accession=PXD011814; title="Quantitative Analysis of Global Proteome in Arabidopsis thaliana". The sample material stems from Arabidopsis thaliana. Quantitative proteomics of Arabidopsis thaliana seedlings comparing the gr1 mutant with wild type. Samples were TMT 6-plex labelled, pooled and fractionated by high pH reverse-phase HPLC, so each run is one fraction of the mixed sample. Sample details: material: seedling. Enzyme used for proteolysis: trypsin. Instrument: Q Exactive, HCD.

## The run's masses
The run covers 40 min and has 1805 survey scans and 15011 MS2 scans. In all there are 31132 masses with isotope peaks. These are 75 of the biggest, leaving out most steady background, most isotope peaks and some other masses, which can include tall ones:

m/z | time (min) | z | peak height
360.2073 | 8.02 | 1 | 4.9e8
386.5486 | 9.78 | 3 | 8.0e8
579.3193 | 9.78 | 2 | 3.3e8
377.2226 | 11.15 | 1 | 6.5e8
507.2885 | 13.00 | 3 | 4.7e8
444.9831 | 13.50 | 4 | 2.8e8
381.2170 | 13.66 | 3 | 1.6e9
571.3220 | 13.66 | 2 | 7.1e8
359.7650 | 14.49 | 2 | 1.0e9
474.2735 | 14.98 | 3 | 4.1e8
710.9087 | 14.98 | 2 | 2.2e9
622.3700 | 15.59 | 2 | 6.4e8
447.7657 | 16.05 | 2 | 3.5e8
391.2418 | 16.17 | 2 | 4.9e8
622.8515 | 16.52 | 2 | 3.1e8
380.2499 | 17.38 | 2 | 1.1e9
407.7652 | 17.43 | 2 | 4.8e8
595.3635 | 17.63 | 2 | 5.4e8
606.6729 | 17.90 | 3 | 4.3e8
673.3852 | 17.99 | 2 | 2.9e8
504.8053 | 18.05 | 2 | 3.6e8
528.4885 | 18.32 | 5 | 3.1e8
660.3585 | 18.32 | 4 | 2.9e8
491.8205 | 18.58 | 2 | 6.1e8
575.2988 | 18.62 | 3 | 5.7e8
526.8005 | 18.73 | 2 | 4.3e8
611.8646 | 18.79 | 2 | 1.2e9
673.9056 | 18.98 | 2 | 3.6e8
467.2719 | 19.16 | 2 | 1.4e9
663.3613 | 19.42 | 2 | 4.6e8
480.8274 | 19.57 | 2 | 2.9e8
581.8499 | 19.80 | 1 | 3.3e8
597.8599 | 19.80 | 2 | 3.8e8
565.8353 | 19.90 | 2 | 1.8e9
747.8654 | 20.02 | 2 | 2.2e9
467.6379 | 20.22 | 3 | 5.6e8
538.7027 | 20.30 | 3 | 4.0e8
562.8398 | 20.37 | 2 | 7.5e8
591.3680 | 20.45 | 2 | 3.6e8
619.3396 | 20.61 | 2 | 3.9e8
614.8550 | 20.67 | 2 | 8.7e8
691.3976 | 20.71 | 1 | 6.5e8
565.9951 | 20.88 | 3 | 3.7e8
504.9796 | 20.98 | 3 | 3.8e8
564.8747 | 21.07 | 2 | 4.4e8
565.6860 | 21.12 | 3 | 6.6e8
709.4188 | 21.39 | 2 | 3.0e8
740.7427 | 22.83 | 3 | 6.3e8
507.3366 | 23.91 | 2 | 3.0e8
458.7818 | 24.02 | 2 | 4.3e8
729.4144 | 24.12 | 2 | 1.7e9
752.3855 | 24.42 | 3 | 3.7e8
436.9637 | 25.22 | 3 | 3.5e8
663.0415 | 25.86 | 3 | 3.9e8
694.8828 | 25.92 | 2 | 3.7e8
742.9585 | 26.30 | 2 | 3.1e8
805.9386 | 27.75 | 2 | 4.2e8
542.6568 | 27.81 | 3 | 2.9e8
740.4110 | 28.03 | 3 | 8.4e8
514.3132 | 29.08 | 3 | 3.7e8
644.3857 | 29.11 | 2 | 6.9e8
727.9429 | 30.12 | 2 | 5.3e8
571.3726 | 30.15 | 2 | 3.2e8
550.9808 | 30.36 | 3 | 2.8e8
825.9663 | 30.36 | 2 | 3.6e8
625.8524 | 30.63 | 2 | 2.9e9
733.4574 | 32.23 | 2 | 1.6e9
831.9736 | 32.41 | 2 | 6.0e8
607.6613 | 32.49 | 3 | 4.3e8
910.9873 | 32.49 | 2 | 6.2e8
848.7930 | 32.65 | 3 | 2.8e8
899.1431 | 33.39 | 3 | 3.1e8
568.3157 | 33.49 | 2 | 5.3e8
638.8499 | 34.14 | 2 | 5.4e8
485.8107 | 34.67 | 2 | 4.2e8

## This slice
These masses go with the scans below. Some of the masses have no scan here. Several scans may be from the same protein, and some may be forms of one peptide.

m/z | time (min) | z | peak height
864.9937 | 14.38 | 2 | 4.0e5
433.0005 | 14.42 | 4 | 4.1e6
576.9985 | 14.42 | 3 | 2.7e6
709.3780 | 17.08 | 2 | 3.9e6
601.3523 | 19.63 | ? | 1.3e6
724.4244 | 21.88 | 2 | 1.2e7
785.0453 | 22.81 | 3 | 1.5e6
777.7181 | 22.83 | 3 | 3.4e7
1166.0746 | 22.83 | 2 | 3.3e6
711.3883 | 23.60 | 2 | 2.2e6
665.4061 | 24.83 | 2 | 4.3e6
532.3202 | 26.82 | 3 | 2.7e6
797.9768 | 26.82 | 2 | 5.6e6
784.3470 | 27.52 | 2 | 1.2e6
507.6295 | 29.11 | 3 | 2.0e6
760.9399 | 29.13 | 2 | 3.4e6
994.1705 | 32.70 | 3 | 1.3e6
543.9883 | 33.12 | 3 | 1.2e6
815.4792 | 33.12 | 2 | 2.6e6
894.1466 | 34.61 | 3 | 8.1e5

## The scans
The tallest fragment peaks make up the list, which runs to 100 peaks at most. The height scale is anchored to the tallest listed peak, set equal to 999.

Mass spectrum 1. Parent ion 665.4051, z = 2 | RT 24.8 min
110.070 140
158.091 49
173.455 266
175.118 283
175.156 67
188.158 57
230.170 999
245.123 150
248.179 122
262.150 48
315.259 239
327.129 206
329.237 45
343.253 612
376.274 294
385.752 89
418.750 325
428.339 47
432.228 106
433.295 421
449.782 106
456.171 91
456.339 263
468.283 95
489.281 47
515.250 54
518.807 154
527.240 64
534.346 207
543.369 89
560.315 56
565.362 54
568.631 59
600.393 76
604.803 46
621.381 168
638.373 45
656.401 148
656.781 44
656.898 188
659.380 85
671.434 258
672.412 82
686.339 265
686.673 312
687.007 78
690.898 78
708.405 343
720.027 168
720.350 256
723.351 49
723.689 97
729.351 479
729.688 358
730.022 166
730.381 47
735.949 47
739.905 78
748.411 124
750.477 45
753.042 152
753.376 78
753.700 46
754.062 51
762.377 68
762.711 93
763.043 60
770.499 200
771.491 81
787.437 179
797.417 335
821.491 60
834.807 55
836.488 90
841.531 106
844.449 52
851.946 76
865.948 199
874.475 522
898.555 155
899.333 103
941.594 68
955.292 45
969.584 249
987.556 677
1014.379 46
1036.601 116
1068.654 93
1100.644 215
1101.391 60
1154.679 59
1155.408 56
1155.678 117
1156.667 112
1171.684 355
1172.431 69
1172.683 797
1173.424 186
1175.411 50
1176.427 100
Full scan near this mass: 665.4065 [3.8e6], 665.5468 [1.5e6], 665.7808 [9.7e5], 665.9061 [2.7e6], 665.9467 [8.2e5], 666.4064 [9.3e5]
Proposed peptide: [TMT6plex]-LLSGAVAGAVSR
Match probability: 99%
Fragment annotation:
230.170	tag ion
987.556	y11
343.253	b1
874.475	y10
175.118	y1
456.339	b2
671.434	b5
969.584	b9
315.259	a1
770.499	b6
656.898	precursor-NH3++
787.437	y9
898.555	b8
245.123	y2-NH3
656.401	precursor-H2O++
1155.678	b11
841.531	b7
1068.654	b10
543.369	b3
659.380	y7
600.393	b4
941.594	a9
560.315	y6
158.091	y1-NH3
262.150	y2
489.281	y5
428.339	a2

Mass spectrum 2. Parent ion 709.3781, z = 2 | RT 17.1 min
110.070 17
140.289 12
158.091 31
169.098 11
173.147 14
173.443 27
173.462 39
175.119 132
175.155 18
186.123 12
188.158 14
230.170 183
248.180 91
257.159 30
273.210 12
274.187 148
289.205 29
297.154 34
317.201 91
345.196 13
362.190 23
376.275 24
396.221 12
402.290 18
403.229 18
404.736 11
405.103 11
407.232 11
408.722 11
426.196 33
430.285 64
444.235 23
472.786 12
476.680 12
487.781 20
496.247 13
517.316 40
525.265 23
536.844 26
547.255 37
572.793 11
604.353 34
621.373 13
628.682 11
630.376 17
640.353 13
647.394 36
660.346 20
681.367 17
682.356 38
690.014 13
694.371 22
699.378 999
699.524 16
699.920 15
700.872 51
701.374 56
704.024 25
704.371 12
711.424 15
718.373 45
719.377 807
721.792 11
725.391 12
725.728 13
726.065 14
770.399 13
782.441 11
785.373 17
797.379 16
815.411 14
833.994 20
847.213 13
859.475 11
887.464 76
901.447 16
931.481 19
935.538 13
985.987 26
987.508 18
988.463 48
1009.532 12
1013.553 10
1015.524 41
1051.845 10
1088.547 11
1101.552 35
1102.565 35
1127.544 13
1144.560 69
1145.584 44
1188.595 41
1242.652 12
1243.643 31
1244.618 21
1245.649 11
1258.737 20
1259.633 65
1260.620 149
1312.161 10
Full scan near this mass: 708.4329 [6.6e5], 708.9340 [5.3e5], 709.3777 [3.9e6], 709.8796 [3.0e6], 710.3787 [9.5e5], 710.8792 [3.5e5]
Proposed peptide: [TMT6plex]-SLSSDPAQEVR
Match probability: 99%
Fragment annotation:
699.378	y6
719.377	b5
230.170	tag ion
274.187	y2
175.119	y1
317.201	b1
887.464	b7
1144.560	b9
430.285	b2
988.463	y9
1015.524	b8
517.316	b3
682.356	y6-NH3
1101.552	y10
297.154	PAQ internal
604.353	b4
426.196	PAQE internal
158.091	y1-NH3
1243.643	b10
257.159	y2-NH3
289.205	a1
525.265	PAQEV internal
402.290	a2
403.229	y3
681.367	y6-H2O
797.379	y7-NH3
1127.544	b9-NH3
859.475	a7
169.098	PA internal

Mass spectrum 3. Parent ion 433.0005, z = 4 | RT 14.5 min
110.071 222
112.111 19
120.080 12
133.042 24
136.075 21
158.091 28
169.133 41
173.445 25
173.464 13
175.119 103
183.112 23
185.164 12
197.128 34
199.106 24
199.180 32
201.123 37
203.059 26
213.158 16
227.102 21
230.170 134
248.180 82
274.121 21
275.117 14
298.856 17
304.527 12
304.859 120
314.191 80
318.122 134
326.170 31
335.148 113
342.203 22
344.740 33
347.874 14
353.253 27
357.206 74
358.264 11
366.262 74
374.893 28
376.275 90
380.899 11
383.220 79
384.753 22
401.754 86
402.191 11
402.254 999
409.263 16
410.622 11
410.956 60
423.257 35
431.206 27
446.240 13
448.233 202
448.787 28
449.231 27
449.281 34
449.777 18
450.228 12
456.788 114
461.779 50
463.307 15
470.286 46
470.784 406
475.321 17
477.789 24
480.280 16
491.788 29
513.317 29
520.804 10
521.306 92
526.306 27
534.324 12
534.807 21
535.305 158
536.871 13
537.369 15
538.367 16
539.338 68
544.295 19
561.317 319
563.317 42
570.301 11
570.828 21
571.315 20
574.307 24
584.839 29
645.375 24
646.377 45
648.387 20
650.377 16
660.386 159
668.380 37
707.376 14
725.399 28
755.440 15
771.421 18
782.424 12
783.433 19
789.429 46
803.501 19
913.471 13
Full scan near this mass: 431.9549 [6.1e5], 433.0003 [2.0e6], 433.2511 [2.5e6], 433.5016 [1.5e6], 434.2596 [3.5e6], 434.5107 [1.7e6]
Proposed peptide: [TMT6plex]-TK[TMT6plex]DHEVLIC[Carbamidomethyl]R
Match probability: 99%
Fragment annotation:
402.254	b3++
470.784	b4++
561.317	y4
110.071	imm H
448.233	y3
660.386	y5
535.305	b5++
318.122	y2-NH3
230.170	tag ion
335.148	y2
175.119	y1
314.191	b4+++
357.206	b5+++
461.779	b4-H2O++
789.429	y6
344.740	b2++
584.839	b6++
158.091	y1-NH3
431.206	y3-NH3
133.042	imm C(cam)
342.203	EVL internal
274.121	IC[Carbamidomethyl] internal
803.501	b3
544.295	y4-NH3
771.421	y6-H2O
213.158	VL internal
185.164	VL-CO internal

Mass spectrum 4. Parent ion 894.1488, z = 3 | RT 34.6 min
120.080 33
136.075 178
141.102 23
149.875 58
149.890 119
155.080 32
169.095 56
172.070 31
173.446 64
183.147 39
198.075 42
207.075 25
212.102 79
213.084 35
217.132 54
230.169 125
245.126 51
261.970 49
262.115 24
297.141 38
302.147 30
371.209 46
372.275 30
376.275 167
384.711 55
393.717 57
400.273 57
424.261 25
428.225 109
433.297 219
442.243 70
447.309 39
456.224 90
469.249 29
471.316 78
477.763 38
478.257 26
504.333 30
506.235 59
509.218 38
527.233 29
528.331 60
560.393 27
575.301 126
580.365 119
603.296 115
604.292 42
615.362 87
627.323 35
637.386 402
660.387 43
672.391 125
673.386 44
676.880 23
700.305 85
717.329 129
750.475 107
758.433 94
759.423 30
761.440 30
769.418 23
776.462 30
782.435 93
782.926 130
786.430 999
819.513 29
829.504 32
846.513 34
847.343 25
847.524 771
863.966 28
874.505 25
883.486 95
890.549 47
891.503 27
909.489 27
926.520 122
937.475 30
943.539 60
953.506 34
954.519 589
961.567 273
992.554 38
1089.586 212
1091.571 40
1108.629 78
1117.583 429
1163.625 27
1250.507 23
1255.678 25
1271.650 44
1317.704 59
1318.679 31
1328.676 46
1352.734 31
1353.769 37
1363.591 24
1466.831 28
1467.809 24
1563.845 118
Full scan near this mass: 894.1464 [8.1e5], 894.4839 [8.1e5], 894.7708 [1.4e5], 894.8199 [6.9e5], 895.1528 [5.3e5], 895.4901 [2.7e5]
Proposed peptide: [TMT6plex]-GLAGSGNPAYPGGPFFNPLGFGK[TMT6plex]
Match probability: 99%
Fragment annotation:
786.430	b7
847.524	y6
954.519	b9
1117.583	b10
637.386	y4
961.567	y7
433.297	y2
1089.586	a10
136.075	imm Y
376.275	y1
230.169	tag ion
672.391	b6
926.520	a9
580.365	y3
1563.845	y13
750.475	y5
883.486	b8
758.433	a7
782.435	y13++
456.224	PGGPF internal
615.362	b5
212.102	NP internal
1108.629	y8
471.316	b3
528.331	b4
506.235	PFFN internal
400.273	b2
169.095	PA internal
217.132	PF-CO internal
245.126	PF internal
1328.676	b13
1271.650	b12
120.080	imm F
155.080	PG internal
172.070	GN internal
1352.734	y10
372.275	a2
302.147	GPF internal
863.966	y14++
424.261	y6++
769.418	b7-NH3
676.880	y10++
141.102	PA-CO internal

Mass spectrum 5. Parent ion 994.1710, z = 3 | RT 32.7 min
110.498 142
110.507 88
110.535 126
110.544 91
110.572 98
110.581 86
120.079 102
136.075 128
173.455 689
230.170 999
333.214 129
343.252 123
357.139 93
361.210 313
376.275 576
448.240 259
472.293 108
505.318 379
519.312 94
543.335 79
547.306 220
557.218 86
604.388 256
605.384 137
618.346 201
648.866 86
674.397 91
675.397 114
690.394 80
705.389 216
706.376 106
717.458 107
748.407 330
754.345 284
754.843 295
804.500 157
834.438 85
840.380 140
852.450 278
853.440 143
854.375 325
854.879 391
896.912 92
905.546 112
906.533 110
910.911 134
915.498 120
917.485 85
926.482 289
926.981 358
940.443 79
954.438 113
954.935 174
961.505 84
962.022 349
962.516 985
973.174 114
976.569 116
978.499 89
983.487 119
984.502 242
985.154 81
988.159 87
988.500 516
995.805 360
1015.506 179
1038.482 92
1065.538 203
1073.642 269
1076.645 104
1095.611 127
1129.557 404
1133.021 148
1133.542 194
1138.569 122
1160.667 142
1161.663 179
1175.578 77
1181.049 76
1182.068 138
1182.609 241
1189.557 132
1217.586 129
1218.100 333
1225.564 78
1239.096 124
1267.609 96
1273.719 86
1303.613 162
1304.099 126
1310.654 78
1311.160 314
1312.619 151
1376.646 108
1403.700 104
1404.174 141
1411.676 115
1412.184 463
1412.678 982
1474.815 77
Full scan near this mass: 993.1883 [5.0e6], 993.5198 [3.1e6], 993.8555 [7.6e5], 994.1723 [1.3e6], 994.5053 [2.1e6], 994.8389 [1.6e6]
Proposed peptide: [TMT6plex]-MSVASFYNPGSDAEISPATSLVEK[TMT6plex] plus a sodium ion in place of a proton (+21.982 Da), site not determined
Match probability: 90%
Fragment annotation:
230.170	tag ion
376.275	y1
988.500	precursor-NH3+++
1129.557	b8
505.318	y2
926.981	y16++ 13C
361.210	b1
926.482	y16++
852.450	b6
1073.642	y8
448.240	b2
604.388	y3
547.306	b3
705.389	b5
618.346	b4
1015.506	b7
1161.663	y9 13C
804.500	y5
1160.667	y9
1182.068	y20++
333.214	a1
1217.586	y21++
136.075	imm Y
1138.569	y19++
983.487	y17++
976.569	y7
905.546	y6
717.458	y4
120.079	imm F
519.312	a3
988.159	precursor-H2O+++
834.438	b6-H2O
917.485	y16-H2O++
1310.654	y23++

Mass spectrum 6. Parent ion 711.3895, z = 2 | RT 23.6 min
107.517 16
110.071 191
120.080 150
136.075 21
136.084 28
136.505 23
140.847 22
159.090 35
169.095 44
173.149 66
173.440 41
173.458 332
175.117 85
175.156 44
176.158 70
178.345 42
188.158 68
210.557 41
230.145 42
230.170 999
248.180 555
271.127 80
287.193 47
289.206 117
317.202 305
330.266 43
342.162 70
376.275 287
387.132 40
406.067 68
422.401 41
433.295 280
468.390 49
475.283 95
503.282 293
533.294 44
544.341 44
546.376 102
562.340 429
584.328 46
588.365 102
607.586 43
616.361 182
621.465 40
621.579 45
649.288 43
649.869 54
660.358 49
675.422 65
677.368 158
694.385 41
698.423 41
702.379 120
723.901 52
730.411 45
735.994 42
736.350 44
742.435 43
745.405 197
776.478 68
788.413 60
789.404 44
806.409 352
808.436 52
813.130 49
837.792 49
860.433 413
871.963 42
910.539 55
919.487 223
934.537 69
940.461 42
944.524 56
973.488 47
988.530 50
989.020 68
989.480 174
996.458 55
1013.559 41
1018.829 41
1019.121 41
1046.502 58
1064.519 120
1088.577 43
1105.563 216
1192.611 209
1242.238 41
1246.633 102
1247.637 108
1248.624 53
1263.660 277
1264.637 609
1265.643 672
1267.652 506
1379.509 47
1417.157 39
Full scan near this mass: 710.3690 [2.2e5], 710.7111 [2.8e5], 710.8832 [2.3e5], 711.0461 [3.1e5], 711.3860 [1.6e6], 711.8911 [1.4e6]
Proposed peptide: [TMT6plex]-SWIEDEGK[TMT6plex]
Match probability: 99%
Fragment annotation:
230.170	tag ion
562.340	y3
860.433	b5
806.409	y5
317.202	b1
503.282	b2
376.275	y1
433.295	y2
919.487	y6
1105.563	y7
745.405	b4
616.361	b3
989.480	b6
677.368	y4
702.379	precursor-H2O++
289.206	a1
588.365	a3
475.283	a2
1046.502	b7
159.090	imm W

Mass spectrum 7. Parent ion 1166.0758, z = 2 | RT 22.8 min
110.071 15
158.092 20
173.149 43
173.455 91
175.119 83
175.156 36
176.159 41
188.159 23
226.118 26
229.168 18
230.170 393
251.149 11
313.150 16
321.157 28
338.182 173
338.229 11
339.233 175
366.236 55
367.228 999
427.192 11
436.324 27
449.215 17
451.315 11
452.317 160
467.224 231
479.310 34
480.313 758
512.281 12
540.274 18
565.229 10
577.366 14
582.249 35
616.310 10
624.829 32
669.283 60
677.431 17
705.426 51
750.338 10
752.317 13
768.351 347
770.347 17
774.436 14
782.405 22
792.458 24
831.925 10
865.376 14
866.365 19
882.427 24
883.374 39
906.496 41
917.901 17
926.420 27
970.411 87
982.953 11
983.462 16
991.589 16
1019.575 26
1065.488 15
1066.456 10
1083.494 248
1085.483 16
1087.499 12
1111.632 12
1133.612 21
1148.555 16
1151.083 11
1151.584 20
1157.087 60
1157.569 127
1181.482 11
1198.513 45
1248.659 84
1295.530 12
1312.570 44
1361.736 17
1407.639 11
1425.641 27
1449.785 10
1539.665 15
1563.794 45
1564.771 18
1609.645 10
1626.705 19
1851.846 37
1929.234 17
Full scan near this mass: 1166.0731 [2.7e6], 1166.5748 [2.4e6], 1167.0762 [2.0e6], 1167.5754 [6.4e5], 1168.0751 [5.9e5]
Proposed peptide: [TMT6plex]-HLPQSNLNDISDVSDEYR
Match probability: 99%
Fragment annotation:
367.228	b1
480.313	b2
230.170	tag ion
768.351	y6
1083.494	y9
467.224	y3
339.233	a1
338.182	y2
452.317	a2
1157.569	precursor-NH3++
970.411	y8
1248.659	b9
175.119	y1
669.283	y5
1157.087	precursor-H2O++
705.426	b4
1563.794	b12
1198.513	y10
1312.570	y11
906.496	b6
883.374	y7
1851.846	y16
582.249	y4
624.829	b9++
321.157	y2-NH3
1425.641	y12
926.420	y16++
1019.575	b7
226.118	PQ internal
792.458	b5
782.405	b12++
1133.612	b8
158.092	y1-NH3
866.365	y7-NH3
1626.705	y14
540.274	PQSNL internal
677.431	a4
1361.736	b10
917.901	y16-NH3++
449.215	y3-H2O
770.347	y13++
983.462	y17++ 13C
991.589	a7
313.150	PQS internal
110.071	imm H
1539.665	y13
1065.488	y9-H2O
865.376	y7-H2O
774.436	b5-H2O
577.366	b3
1295.530	y11-NH3
1407.639	y12-H2O
1181.482	y10-NH3
427.192	PQSN internal
982.953	y17++
750.338	y6-H2O
565.229	y4-NH3
616.310	b9-NH3++
1066.456	y9-NH3
831.925	b13++

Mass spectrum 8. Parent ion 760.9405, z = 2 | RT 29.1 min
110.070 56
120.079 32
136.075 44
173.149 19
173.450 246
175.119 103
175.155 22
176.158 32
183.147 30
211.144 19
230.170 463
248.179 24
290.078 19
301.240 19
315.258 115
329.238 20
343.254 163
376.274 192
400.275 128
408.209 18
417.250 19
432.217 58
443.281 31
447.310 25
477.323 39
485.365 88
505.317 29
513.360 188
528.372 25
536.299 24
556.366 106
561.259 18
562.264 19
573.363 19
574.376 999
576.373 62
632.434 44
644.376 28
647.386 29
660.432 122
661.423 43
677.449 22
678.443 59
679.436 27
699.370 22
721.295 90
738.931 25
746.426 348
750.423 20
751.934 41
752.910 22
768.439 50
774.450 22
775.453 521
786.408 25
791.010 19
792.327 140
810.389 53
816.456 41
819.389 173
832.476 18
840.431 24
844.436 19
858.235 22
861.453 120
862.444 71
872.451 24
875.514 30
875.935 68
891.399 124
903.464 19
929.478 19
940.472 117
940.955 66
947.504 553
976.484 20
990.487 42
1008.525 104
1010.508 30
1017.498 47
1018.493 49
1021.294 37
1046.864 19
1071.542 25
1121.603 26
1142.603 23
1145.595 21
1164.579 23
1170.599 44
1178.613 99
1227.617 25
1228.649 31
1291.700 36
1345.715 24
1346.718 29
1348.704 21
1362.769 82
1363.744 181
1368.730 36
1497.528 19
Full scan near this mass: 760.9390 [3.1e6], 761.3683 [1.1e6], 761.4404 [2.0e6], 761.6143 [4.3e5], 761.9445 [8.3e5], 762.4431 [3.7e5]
Proposed peptide: [TMT6plex]-LGLFN[Deamidated]GDPTK[TMT6plex]
Match probability: 99%
Fragment annotation:
574.376	y3
947.504	b7
775.453	b5
230.170	tag ion
746.426	y5
376.274	y1
513.360	b3
343.254	b1
400.275	b2
660.432	b4
861.453	y6
315.258	a1
556.366	y3-H2O
1008.525	y7
1178.613	y9
485.365	a3
632.434	a4
751.934	precursor-H2O++
477.323	y2
120.079	imm F
1121.603	y8
1145.595	b9
832.476	b6

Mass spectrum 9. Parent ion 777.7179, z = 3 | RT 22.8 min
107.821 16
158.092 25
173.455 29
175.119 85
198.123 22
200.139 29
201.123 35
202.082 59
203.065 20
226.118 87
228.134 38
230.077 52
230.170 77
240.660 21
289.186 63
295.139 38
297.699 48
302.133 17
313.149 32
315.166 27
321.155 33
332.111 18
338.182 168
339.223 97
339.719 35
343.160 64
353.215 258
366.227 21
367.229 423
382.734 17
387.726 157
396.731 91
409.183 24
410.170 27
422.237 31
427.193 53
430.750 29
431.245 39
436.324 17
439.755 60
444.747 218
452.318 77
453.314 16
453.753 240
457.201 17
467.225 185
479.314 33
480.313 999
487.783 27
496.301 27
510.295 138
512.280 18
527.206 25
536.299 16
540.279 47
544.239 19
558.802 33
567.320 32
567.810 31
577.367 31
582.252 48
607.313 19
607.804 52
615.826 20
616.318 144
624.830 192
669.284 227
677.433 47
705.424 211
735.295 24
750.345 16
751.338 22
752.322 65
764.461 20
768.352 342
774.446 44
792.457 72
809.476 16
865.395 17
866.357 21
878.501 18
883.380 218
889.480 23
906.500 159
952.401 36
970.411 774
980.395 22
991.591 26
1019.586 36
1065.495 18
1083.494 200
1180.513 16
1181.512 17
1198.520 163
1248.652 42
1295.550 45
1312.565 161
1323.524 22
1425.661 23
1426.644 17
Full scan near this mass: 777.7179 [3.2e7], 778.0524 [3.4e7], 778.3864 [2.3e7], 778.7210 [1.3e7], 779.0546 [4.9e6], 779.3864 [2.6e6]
Same neutral mass as scan 7, in a different charge state and at about the same time. Shared peaks include that scan's y4, y5, y6, y7, y8, y9, y10 and y11.
Proposed peptide: [TMT6plex]-HLPQSNLNDISDVSDEYR
Match probability: 99%
Fragment annotation:
480.313	b2
970.411	y8
367.229	b1
768.352	y6
353.215	b4++
453.753	b6++
669.284	y5
444.747	b6-H2O++
883.380	y7
705.424	b4
1083.494	y9
624.830	b9++
467.225	y3
338.182	y2
1198.520	y10
1312.565	y11
906.500	b6
387.726	b5-H2O++
616.318	b9-NH3++
510.295	b7++
396.731	b5++
226.118	PQ internal
175.119	y1
452.318	a2
230.170	tag ion
792.457	b5
343.160	LND internal
289.186	b3++
202.082	SN internal
427.193	PQSN internal
230.077	ND internal
582.252	y4
677.433	a4
540.279	PQSNL internal
774.446	b5-H2O
1248.652	b9
228.134	NL internal
295.139	PQS-H2O internal
1019.586	b7
952.401	y8-H2O
201.123	IS internal
558.802	b8-NH3++
321.155	y2-NH3
313.149	PQS internal
567.320	b8++
577.367	b3
200.139	NL-CO internal
315.166	SNL internal
991.591	a7
158.092	y1-NH3
889.480	b6-NH3
198.123	PQ-CO internal
240.660	b2++
866.357	y7-NH3
764.461	a5
615.826	b9-H2O++
203.065	SD internal
878.501	a6
332.111	SDE internal
302.133	SDV internal
457.201	NLND internal
1181.512	y10-H2O 13C
1180.513	y10-H2O
750.345	y6-H2O

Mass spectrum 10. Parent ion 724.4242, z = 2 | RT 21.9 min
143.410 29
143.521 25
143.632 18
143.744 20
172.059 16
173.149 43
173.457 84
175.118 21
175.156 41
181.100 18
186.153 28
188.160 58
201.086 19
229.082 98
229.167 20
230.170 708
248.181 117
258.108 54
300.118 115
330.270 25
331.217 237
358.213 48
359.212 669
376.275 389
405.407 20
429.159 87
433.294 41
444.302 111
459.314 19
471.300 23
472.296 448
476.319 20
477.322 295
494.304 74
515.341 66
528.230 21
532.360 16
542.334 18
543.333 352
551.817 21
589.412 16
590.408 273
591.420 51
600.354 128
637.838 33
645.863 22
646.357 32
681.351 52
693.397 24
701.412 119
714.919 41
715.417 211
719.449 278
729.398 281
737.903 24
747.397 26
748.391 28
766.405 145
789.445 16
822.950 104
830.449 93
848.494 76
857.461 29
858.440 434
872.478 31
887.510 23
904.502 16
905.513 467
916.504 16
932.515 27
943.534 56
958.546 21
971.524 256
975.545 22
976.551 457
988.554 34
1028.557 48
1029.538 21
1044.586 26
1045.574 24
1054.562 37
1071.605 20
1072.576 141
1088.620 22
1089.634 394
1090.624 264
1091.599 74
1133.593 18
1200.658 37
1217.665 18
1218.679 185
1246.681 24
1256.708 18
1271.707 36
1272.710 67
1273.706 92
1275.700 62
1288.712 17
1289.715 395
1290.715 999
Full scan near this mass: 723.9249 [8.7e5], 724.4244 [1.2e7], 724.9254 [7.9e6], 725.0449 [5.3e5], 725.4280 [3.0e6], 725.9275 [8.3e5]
Proposed peptide: [TMT6plex]-ELAGEELTK[TMT6plex]
Match probability: 99%
Fragment annotation:
230.170	tag ion
359.212	b1
905.513	y6
976.551	y7
472.296	b2
858.440	b6
1089.634	y8
376.275	y1
543.333	b3
477.322	y2
729.398	b5
719.449	y4
590.408	y3
971.524	b7
331.217	a1
715.417	precursor-H2O++
1072.576	b8
600.354	b4
444.302	a2
830.449	a6
848.494	y5
515.341	a3
943.534	a7
258.108	AGE internal
1054.562	b8-H2O
887.510	y6-H2O
958.546	y7-H2O
459.314	y2-H2O

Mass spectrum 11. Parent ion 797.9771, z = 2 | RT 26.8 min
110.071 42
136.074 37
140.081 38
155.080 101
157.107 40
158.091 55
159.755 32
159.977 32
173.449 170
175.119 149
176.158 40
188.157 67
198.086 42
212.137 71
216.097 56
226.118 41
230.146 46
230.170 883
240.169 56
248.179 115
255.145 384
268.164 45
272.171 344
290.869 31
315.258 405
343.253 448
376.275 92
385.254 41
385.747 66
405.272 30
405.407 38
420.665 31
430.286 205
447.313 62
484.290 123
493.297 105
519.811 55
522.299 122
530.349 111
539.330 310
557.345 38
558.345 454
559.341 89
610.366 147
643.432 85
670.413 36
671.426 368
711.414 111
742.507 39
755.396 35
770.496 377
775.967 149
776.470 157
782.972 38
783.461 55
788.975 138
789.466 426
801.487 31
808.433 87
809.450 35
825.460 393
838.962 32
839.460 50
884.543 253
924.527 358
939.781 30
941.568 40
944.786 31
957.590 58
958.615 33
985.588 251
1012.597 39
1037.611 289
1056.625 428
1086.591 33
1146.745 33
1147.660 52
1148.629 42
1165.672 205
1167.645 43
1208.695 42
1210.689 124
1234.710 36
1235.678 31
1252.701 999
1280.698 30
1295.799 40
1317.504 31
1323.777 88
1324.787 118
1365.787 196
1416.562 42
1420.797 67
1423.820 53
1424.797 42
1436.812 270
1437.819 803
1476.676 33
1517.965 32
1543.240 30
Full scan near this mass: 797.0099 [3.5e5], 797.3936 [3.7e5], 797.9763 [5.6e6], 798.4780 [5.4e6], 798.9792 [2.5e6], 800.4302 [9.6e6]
Proposed peptide: [TMT6plex]-ISQLVNTAPGIPR
Match probability: 99%
Fragment annotation:
1252.701	y12
230.170	tag ion
558.345	b3
343.253	b1
1056.625	b8
789.466	precursor-NH3++
315.258	a1
825.460	y8
255.145	y2-NH3
770.496	b5
671.426	b4
924.527	y9
272.171	y2
539.330	y5
1037.611	y10
884.543	b6
985.588	b7
430.286	b2
1165.672	y11
175.119	y1
610.366	y6
788.975	precursor-H2O++
1210.689	b10
522.299	y5-NH3
1324.787	b11 13C
711.414	y7
530.349	a3
155.080	PG internal
1323.777	b11
808.433	y8-NH3
643.432	a4
957.590	a7
216.097	SQ internal
158.091	y1-NH3
1147.660	y11-H2O
268.164	PGI internal
198.086	SQ-H2O internal
226.118	APG internal
385.254	y3
157.107	y1-H2O
742.507	a5
1235.678	y12-NH3

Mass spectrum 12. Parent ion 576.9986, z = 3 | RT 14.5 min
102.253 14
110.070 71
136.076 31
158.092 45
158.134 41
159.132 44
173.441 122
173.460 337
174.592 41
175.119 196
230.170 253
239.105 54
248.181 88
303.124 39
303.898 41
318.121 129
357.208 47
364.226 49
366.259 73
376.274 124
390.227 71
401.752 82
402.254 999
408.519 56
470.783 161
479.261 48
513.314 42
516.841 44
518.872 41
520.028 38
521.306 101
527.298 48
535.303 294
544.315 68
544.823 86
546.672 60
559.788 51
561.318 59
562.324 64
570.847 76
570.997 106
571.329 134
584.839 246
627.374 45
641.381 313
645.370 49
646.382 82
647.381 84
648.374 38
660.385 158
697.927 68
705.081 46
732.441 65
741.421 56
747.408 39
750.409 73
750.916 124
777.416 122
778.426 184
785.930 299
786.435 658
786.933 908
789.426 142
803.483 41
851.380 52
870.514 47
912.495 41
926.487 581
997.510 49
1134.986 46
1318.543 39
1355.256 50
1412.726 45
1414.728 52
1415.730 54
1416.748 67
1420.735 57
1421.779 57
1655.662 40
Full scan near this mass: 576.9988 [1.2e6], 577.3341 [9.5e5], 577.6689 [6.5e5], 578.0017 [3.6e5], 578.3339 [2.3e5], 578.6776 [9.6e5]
The same neutral mass as scan 3, in a different charge state and at about the same time. Recurring here: scan 3's b3++, b4++, b5++, b6++, y1, y4, y5 and y6.
Proposed peptide: [TMT6plex]-TK[TMT6plex]DHEVLIC[Carbamidomethyl]R
Match probability: 99%
Fragment annotation:
402.254	b3++
926.487	y7
641.381	b7++
535.303	b5++
230.170	tag ion
584.839	b6++
175.119	y1
470.783	b4++
660.385	y5
789.426	y6
571.329	precursor-H2O+++ 13C
318.121	y2-NH3
570.997	precursor-H2O+++
110.070	imm H
697.927	b8++
561.318	y4
479.261	HEVL internal
158.092	y1-NH3

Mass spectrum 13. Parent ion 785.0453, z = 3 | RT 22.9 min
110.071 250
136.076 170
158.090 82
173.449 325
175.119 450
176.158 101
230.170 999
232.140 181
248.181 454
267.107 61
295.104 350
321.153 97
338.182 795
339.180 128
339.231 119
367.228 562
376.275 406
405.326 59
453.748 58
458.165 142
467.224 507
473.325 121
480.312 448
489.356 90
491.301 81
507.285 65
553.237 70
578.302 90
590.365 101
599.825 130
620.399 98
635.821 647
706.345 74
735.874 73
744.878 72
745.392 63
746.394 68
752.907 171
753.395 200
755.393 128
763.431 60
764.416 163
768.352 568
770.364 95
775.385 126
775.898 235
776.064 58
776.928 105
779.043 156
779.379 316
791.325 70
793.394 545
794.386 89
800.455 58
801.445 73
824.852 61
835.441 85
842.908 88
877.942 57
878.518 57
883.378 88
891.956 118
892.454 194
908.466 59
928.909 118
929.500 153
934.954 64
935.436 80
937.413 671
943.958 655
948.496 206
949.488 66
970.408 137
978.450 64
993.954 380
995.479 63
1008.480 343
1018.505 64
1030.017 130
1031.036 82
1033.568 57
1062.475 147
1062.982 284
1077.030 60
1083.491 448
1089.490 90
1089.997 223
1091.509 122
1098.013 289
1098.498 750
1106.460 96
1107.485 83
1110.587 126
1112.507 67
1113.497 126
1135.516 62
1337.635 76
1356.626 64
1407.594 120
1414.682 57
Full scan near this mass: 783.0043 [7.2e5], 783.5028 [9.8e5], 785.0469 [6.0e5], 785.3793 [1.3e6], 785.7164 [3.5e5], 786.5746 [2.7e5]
Against scan 7, this peptide measures about 21.98 Da heavier. Shared peaks include scan 7's b2, y1, y2, y3, y6, y7, y8 and y9. Moved by the same mass, divided by the ion's charge: that scan's b9++ to 635.821, b12++ to 793.394, y16++ to 937.413, y17++ to 993.954.
Proposed peptide: [TMT6plex]-HLPQSNLNDISDVSDEYR with a sodium ion in place of a proton (+21.982 Da); the site is not settled
Match probability: 90%
Fragment annotation:
230.170	tag ion
338.182	y2
937.413	y16++
943.958	b15++
635.821	b9++
768.352	y6
367.228	b1
793.394	b12++
467.224	y3
175.119	y1
1083.491	y9
480.312	b2
993.954	y17++
1008.480	b16++
779.379	precursor-NH3+++
110.071	imm H
1089.997	b17++
136.076	imm Y
779.043	precursor-H2O+++
970.408	y8
339.231	a1
928.909	y16-NH3++
321.153	y2-NH3
883.378	y7
158.090	y1-NH3
935.436	b15-NH3++
735.874	b11++
934.954	b15-H2O++
824.852	y14++
453.748	b6++

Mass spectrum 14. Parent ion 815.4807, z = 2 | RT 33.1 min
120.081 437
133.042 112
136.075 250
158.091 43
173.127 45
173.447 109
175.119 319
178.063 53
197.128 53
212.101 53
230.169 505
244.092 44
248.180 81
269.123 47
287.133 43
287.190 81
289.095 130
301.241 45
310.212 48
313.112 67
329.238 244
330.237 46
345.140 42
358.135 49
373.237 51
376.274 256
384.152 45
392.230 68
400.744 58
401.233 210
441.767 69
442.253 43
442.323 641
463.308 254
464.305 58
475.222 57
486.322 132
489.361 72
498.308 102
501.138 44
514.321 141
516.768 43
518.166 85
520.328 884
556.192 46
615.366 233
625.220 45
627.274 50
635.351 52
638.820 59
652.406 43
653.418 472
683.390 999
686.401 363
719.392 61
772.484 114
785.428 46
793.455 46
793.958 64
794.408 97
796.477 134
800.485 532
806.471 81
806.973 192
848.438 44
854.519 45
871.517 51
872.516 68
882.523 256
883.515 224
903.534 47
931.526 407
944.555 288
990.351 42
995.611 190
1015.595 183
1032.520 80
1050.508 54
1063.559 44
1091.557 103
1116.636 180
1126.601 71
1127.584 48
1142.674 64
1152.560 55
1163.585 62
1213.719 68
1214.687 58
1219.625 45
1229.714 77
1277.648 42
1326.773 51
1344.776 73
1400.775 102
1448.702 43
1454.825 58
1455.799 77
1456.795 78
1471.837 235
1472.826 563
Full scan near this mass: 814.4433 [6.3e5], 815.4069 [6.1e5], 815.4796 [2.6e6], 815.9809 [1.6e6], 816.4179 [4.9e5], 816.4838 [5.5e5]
Proposed peptide: [TMT6plex]-GNLTAPVIFALER
Match probability: 99%
Fragment annotation:
230.169	tag ion
120.081	imm F
686.401	b5
175.119	y1
944.555	y8
882.523	b7
615.366	b4
401.233	b2
806.973	precursor-NH3++
995.611	b8
1015.595	y9
1116.636	y10
514.321	b3
486.322	a3
287.190	b1
806.471	precursor-H2O++
1229.714	y11
1213.719	b10
1142.674	b9
635.351	y5
373.237	a2
310.212	PVI internal
287.133	y2-NH3
158.091	y1-NH3

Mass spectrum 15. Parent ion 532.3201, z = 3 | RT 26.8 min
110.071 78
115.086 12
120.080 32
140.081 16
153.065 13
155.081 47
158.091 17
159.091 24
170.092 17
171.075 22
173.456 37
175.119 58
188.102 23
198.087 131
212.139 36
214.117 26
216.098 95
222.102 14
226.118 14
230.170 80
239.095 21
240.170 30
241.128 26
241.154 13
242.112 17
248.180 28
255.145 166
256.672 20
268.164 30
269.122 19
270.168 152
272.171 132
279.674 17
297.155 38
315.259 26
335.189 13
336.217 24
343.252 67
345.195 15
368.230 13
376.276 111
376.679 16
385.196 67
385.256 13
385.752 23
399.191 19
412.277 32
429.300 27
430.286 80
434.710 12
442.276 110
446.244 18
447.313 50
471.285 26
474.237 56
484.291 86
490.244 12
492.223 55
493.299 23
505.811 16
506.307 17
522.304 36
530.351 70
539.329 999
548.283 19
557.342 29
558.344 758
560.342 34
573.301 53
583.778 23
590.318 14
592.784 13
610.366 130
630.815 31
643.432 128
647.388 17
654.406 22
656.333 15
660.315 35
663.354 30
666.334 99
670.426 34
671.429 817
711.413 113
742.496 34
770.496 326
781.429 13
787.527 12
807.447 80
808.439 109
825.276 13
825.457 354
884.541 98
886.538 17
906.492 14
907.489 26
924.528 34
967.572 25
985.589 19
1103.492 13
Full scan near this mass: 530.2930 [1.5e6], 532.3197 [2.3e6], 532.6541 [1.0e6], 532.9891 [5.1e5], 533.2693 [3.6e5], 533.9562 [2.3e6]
The same neutral mass as scan 11, at another charge and at about the same time. Shared peaks include scan 11's y1, y2, y3, y5, y6, y7, y8 and y9.
Proposed peptide: [TMT6plex]-ISQLVNTAPGIPR
Match probability: 99%
Fragment annotation:
539.329	y5
671.429	b4
558.344	b3
825.457	y8
770.496	b5
255.145	y2-NH3
270.168	y5++
272.171	y2
198.087	SQ-H2O internal
610.366	y6
643.432	a4
711.413	y7
442.276	y4
884.541	b6
216.098	SQ internal
430.286	b2
807.447	y8-H2O
230.170	tag ion
530.351	a3
343.252	b1
175.119	y1
155.081	PG internal
522.304	y5-NH3
924.528	y9
742.496	a5
412.277	b2-H2O
268.164	PGI internal
214.117	VN internal
315.259	a1
967.572	b7-H2O
188.102	SQ-CO internal
654.406	b4-NH3
985.589	b7
158.091	y1-NH3
226.118	APG internal
385.256	y3
368.230	y3-NH3

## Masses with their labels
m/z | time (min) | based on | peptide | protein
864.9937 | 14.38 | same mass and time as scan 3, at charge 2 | [TMT6plex]-TK[TMT6plex]DHEVLIC[Carbamidomethyl]R | PNP1
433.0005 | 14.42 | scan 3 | [TMT6plex]-TK[TMT6plex]DHEVLIC[Carbamidomethyl]R | PNP1
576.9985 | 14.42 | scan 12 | [TMT6plex]-TK[TMT6plex]DHEVLIC[Carbamidomethyl]R | PNP1
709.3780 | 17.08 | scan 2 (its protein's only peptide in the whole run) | [TMT6plex]-SLSSDPAQEVR | At3g58180 (rests on one peptide)
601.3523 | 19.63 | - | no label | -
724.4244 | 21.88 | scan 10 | [TMT6plex]-ELAGEELTK[TMT6plex] | PNP1
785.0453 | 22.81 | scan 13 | [TMT6plex]-HLPQSNLNDISDVSDEYR, carrying a sodium ion in place of a proton (+21.982 Da) at an undetermined site | ACO2
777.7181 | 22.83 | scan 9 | [TMT6plex]-HLPQSNLNDISDVSDEYR | ACO2
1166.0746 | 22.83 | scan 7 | [TMT6plex]-HLPQSNLNDISDVSDEYR | ACO2
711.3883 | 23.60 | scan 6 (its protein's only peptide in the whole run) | [TMT6plex]-SWIEDEGK[TMT6plex] | SLH domain-containing protein (Q9LI75) (rests on one peptide)
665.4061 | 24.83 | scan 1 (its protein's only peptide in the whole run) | [TMT6plex]-LLSGAVAGAVSR | BT1 (rests on one peptide)
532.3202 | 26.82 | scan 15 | [TMT6plex]-ISQLVNTAPGIPR | BXL7
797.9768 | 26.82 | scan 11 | [TMT6plex]-ISQLVNTAPGIPR | BXL7
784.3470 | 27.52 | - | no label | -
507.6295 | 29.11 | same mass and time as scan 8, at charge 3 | [TMT6plex]-LGLFN[Deamidated]GDPTK[TMT6plex] | BXL7
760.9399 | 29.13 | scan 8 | [TMT6plex]-LGLFN[Deamidated]GDPTK[TMT6plex] | BXL7
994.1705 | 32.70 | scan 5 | [TMT6plex]-MSVASFYNPGSDAEISPATSLVEK[TMT6plex] and a sodium ion in place of a proton (+21.982 Da), position not fixed by the fragments | ACO2
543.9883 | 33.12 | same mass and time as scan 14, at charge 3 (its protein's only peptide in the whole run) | [TMT6plex]-GNLTAPVIFALER | SPS1 (rests on one peptide)
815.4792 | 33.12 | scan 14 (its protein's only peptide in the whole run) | [TMT6plex]-GNLTAPVIFALER | SPS1 (rests on one peptide)
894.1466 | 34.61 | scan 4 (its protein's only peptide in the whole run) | [TMT6plex]-GLAGSGNPAYPGGPFFNPLGFGK[TMT6plex] | LHCA3 (rests on one peptide)

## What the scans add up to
- Scans 3, 10 and 12: 2 peptides of Polyribonucleotide nucleotidyltransferase 1, chloroplastic (PNP1, Q8GZQ3). These scans cover residues 167-176 and 331-339 of its 922 residues.
- Scans 5, 7, 9 and 13: 2 peptides of 1-aminocyclopropane-1-carboxylate oxidase 2 (ACO2, Q41931). These scans cover residues 97-114 and 248-271 of its 320 residues.
- Scans 8, 11 and 15: 2 peptides of Probable beta-D-xylosidase 7 (BXL7, Q9SGZ5). These scans cover residues 62-74 and 361-370 of its 767 residues.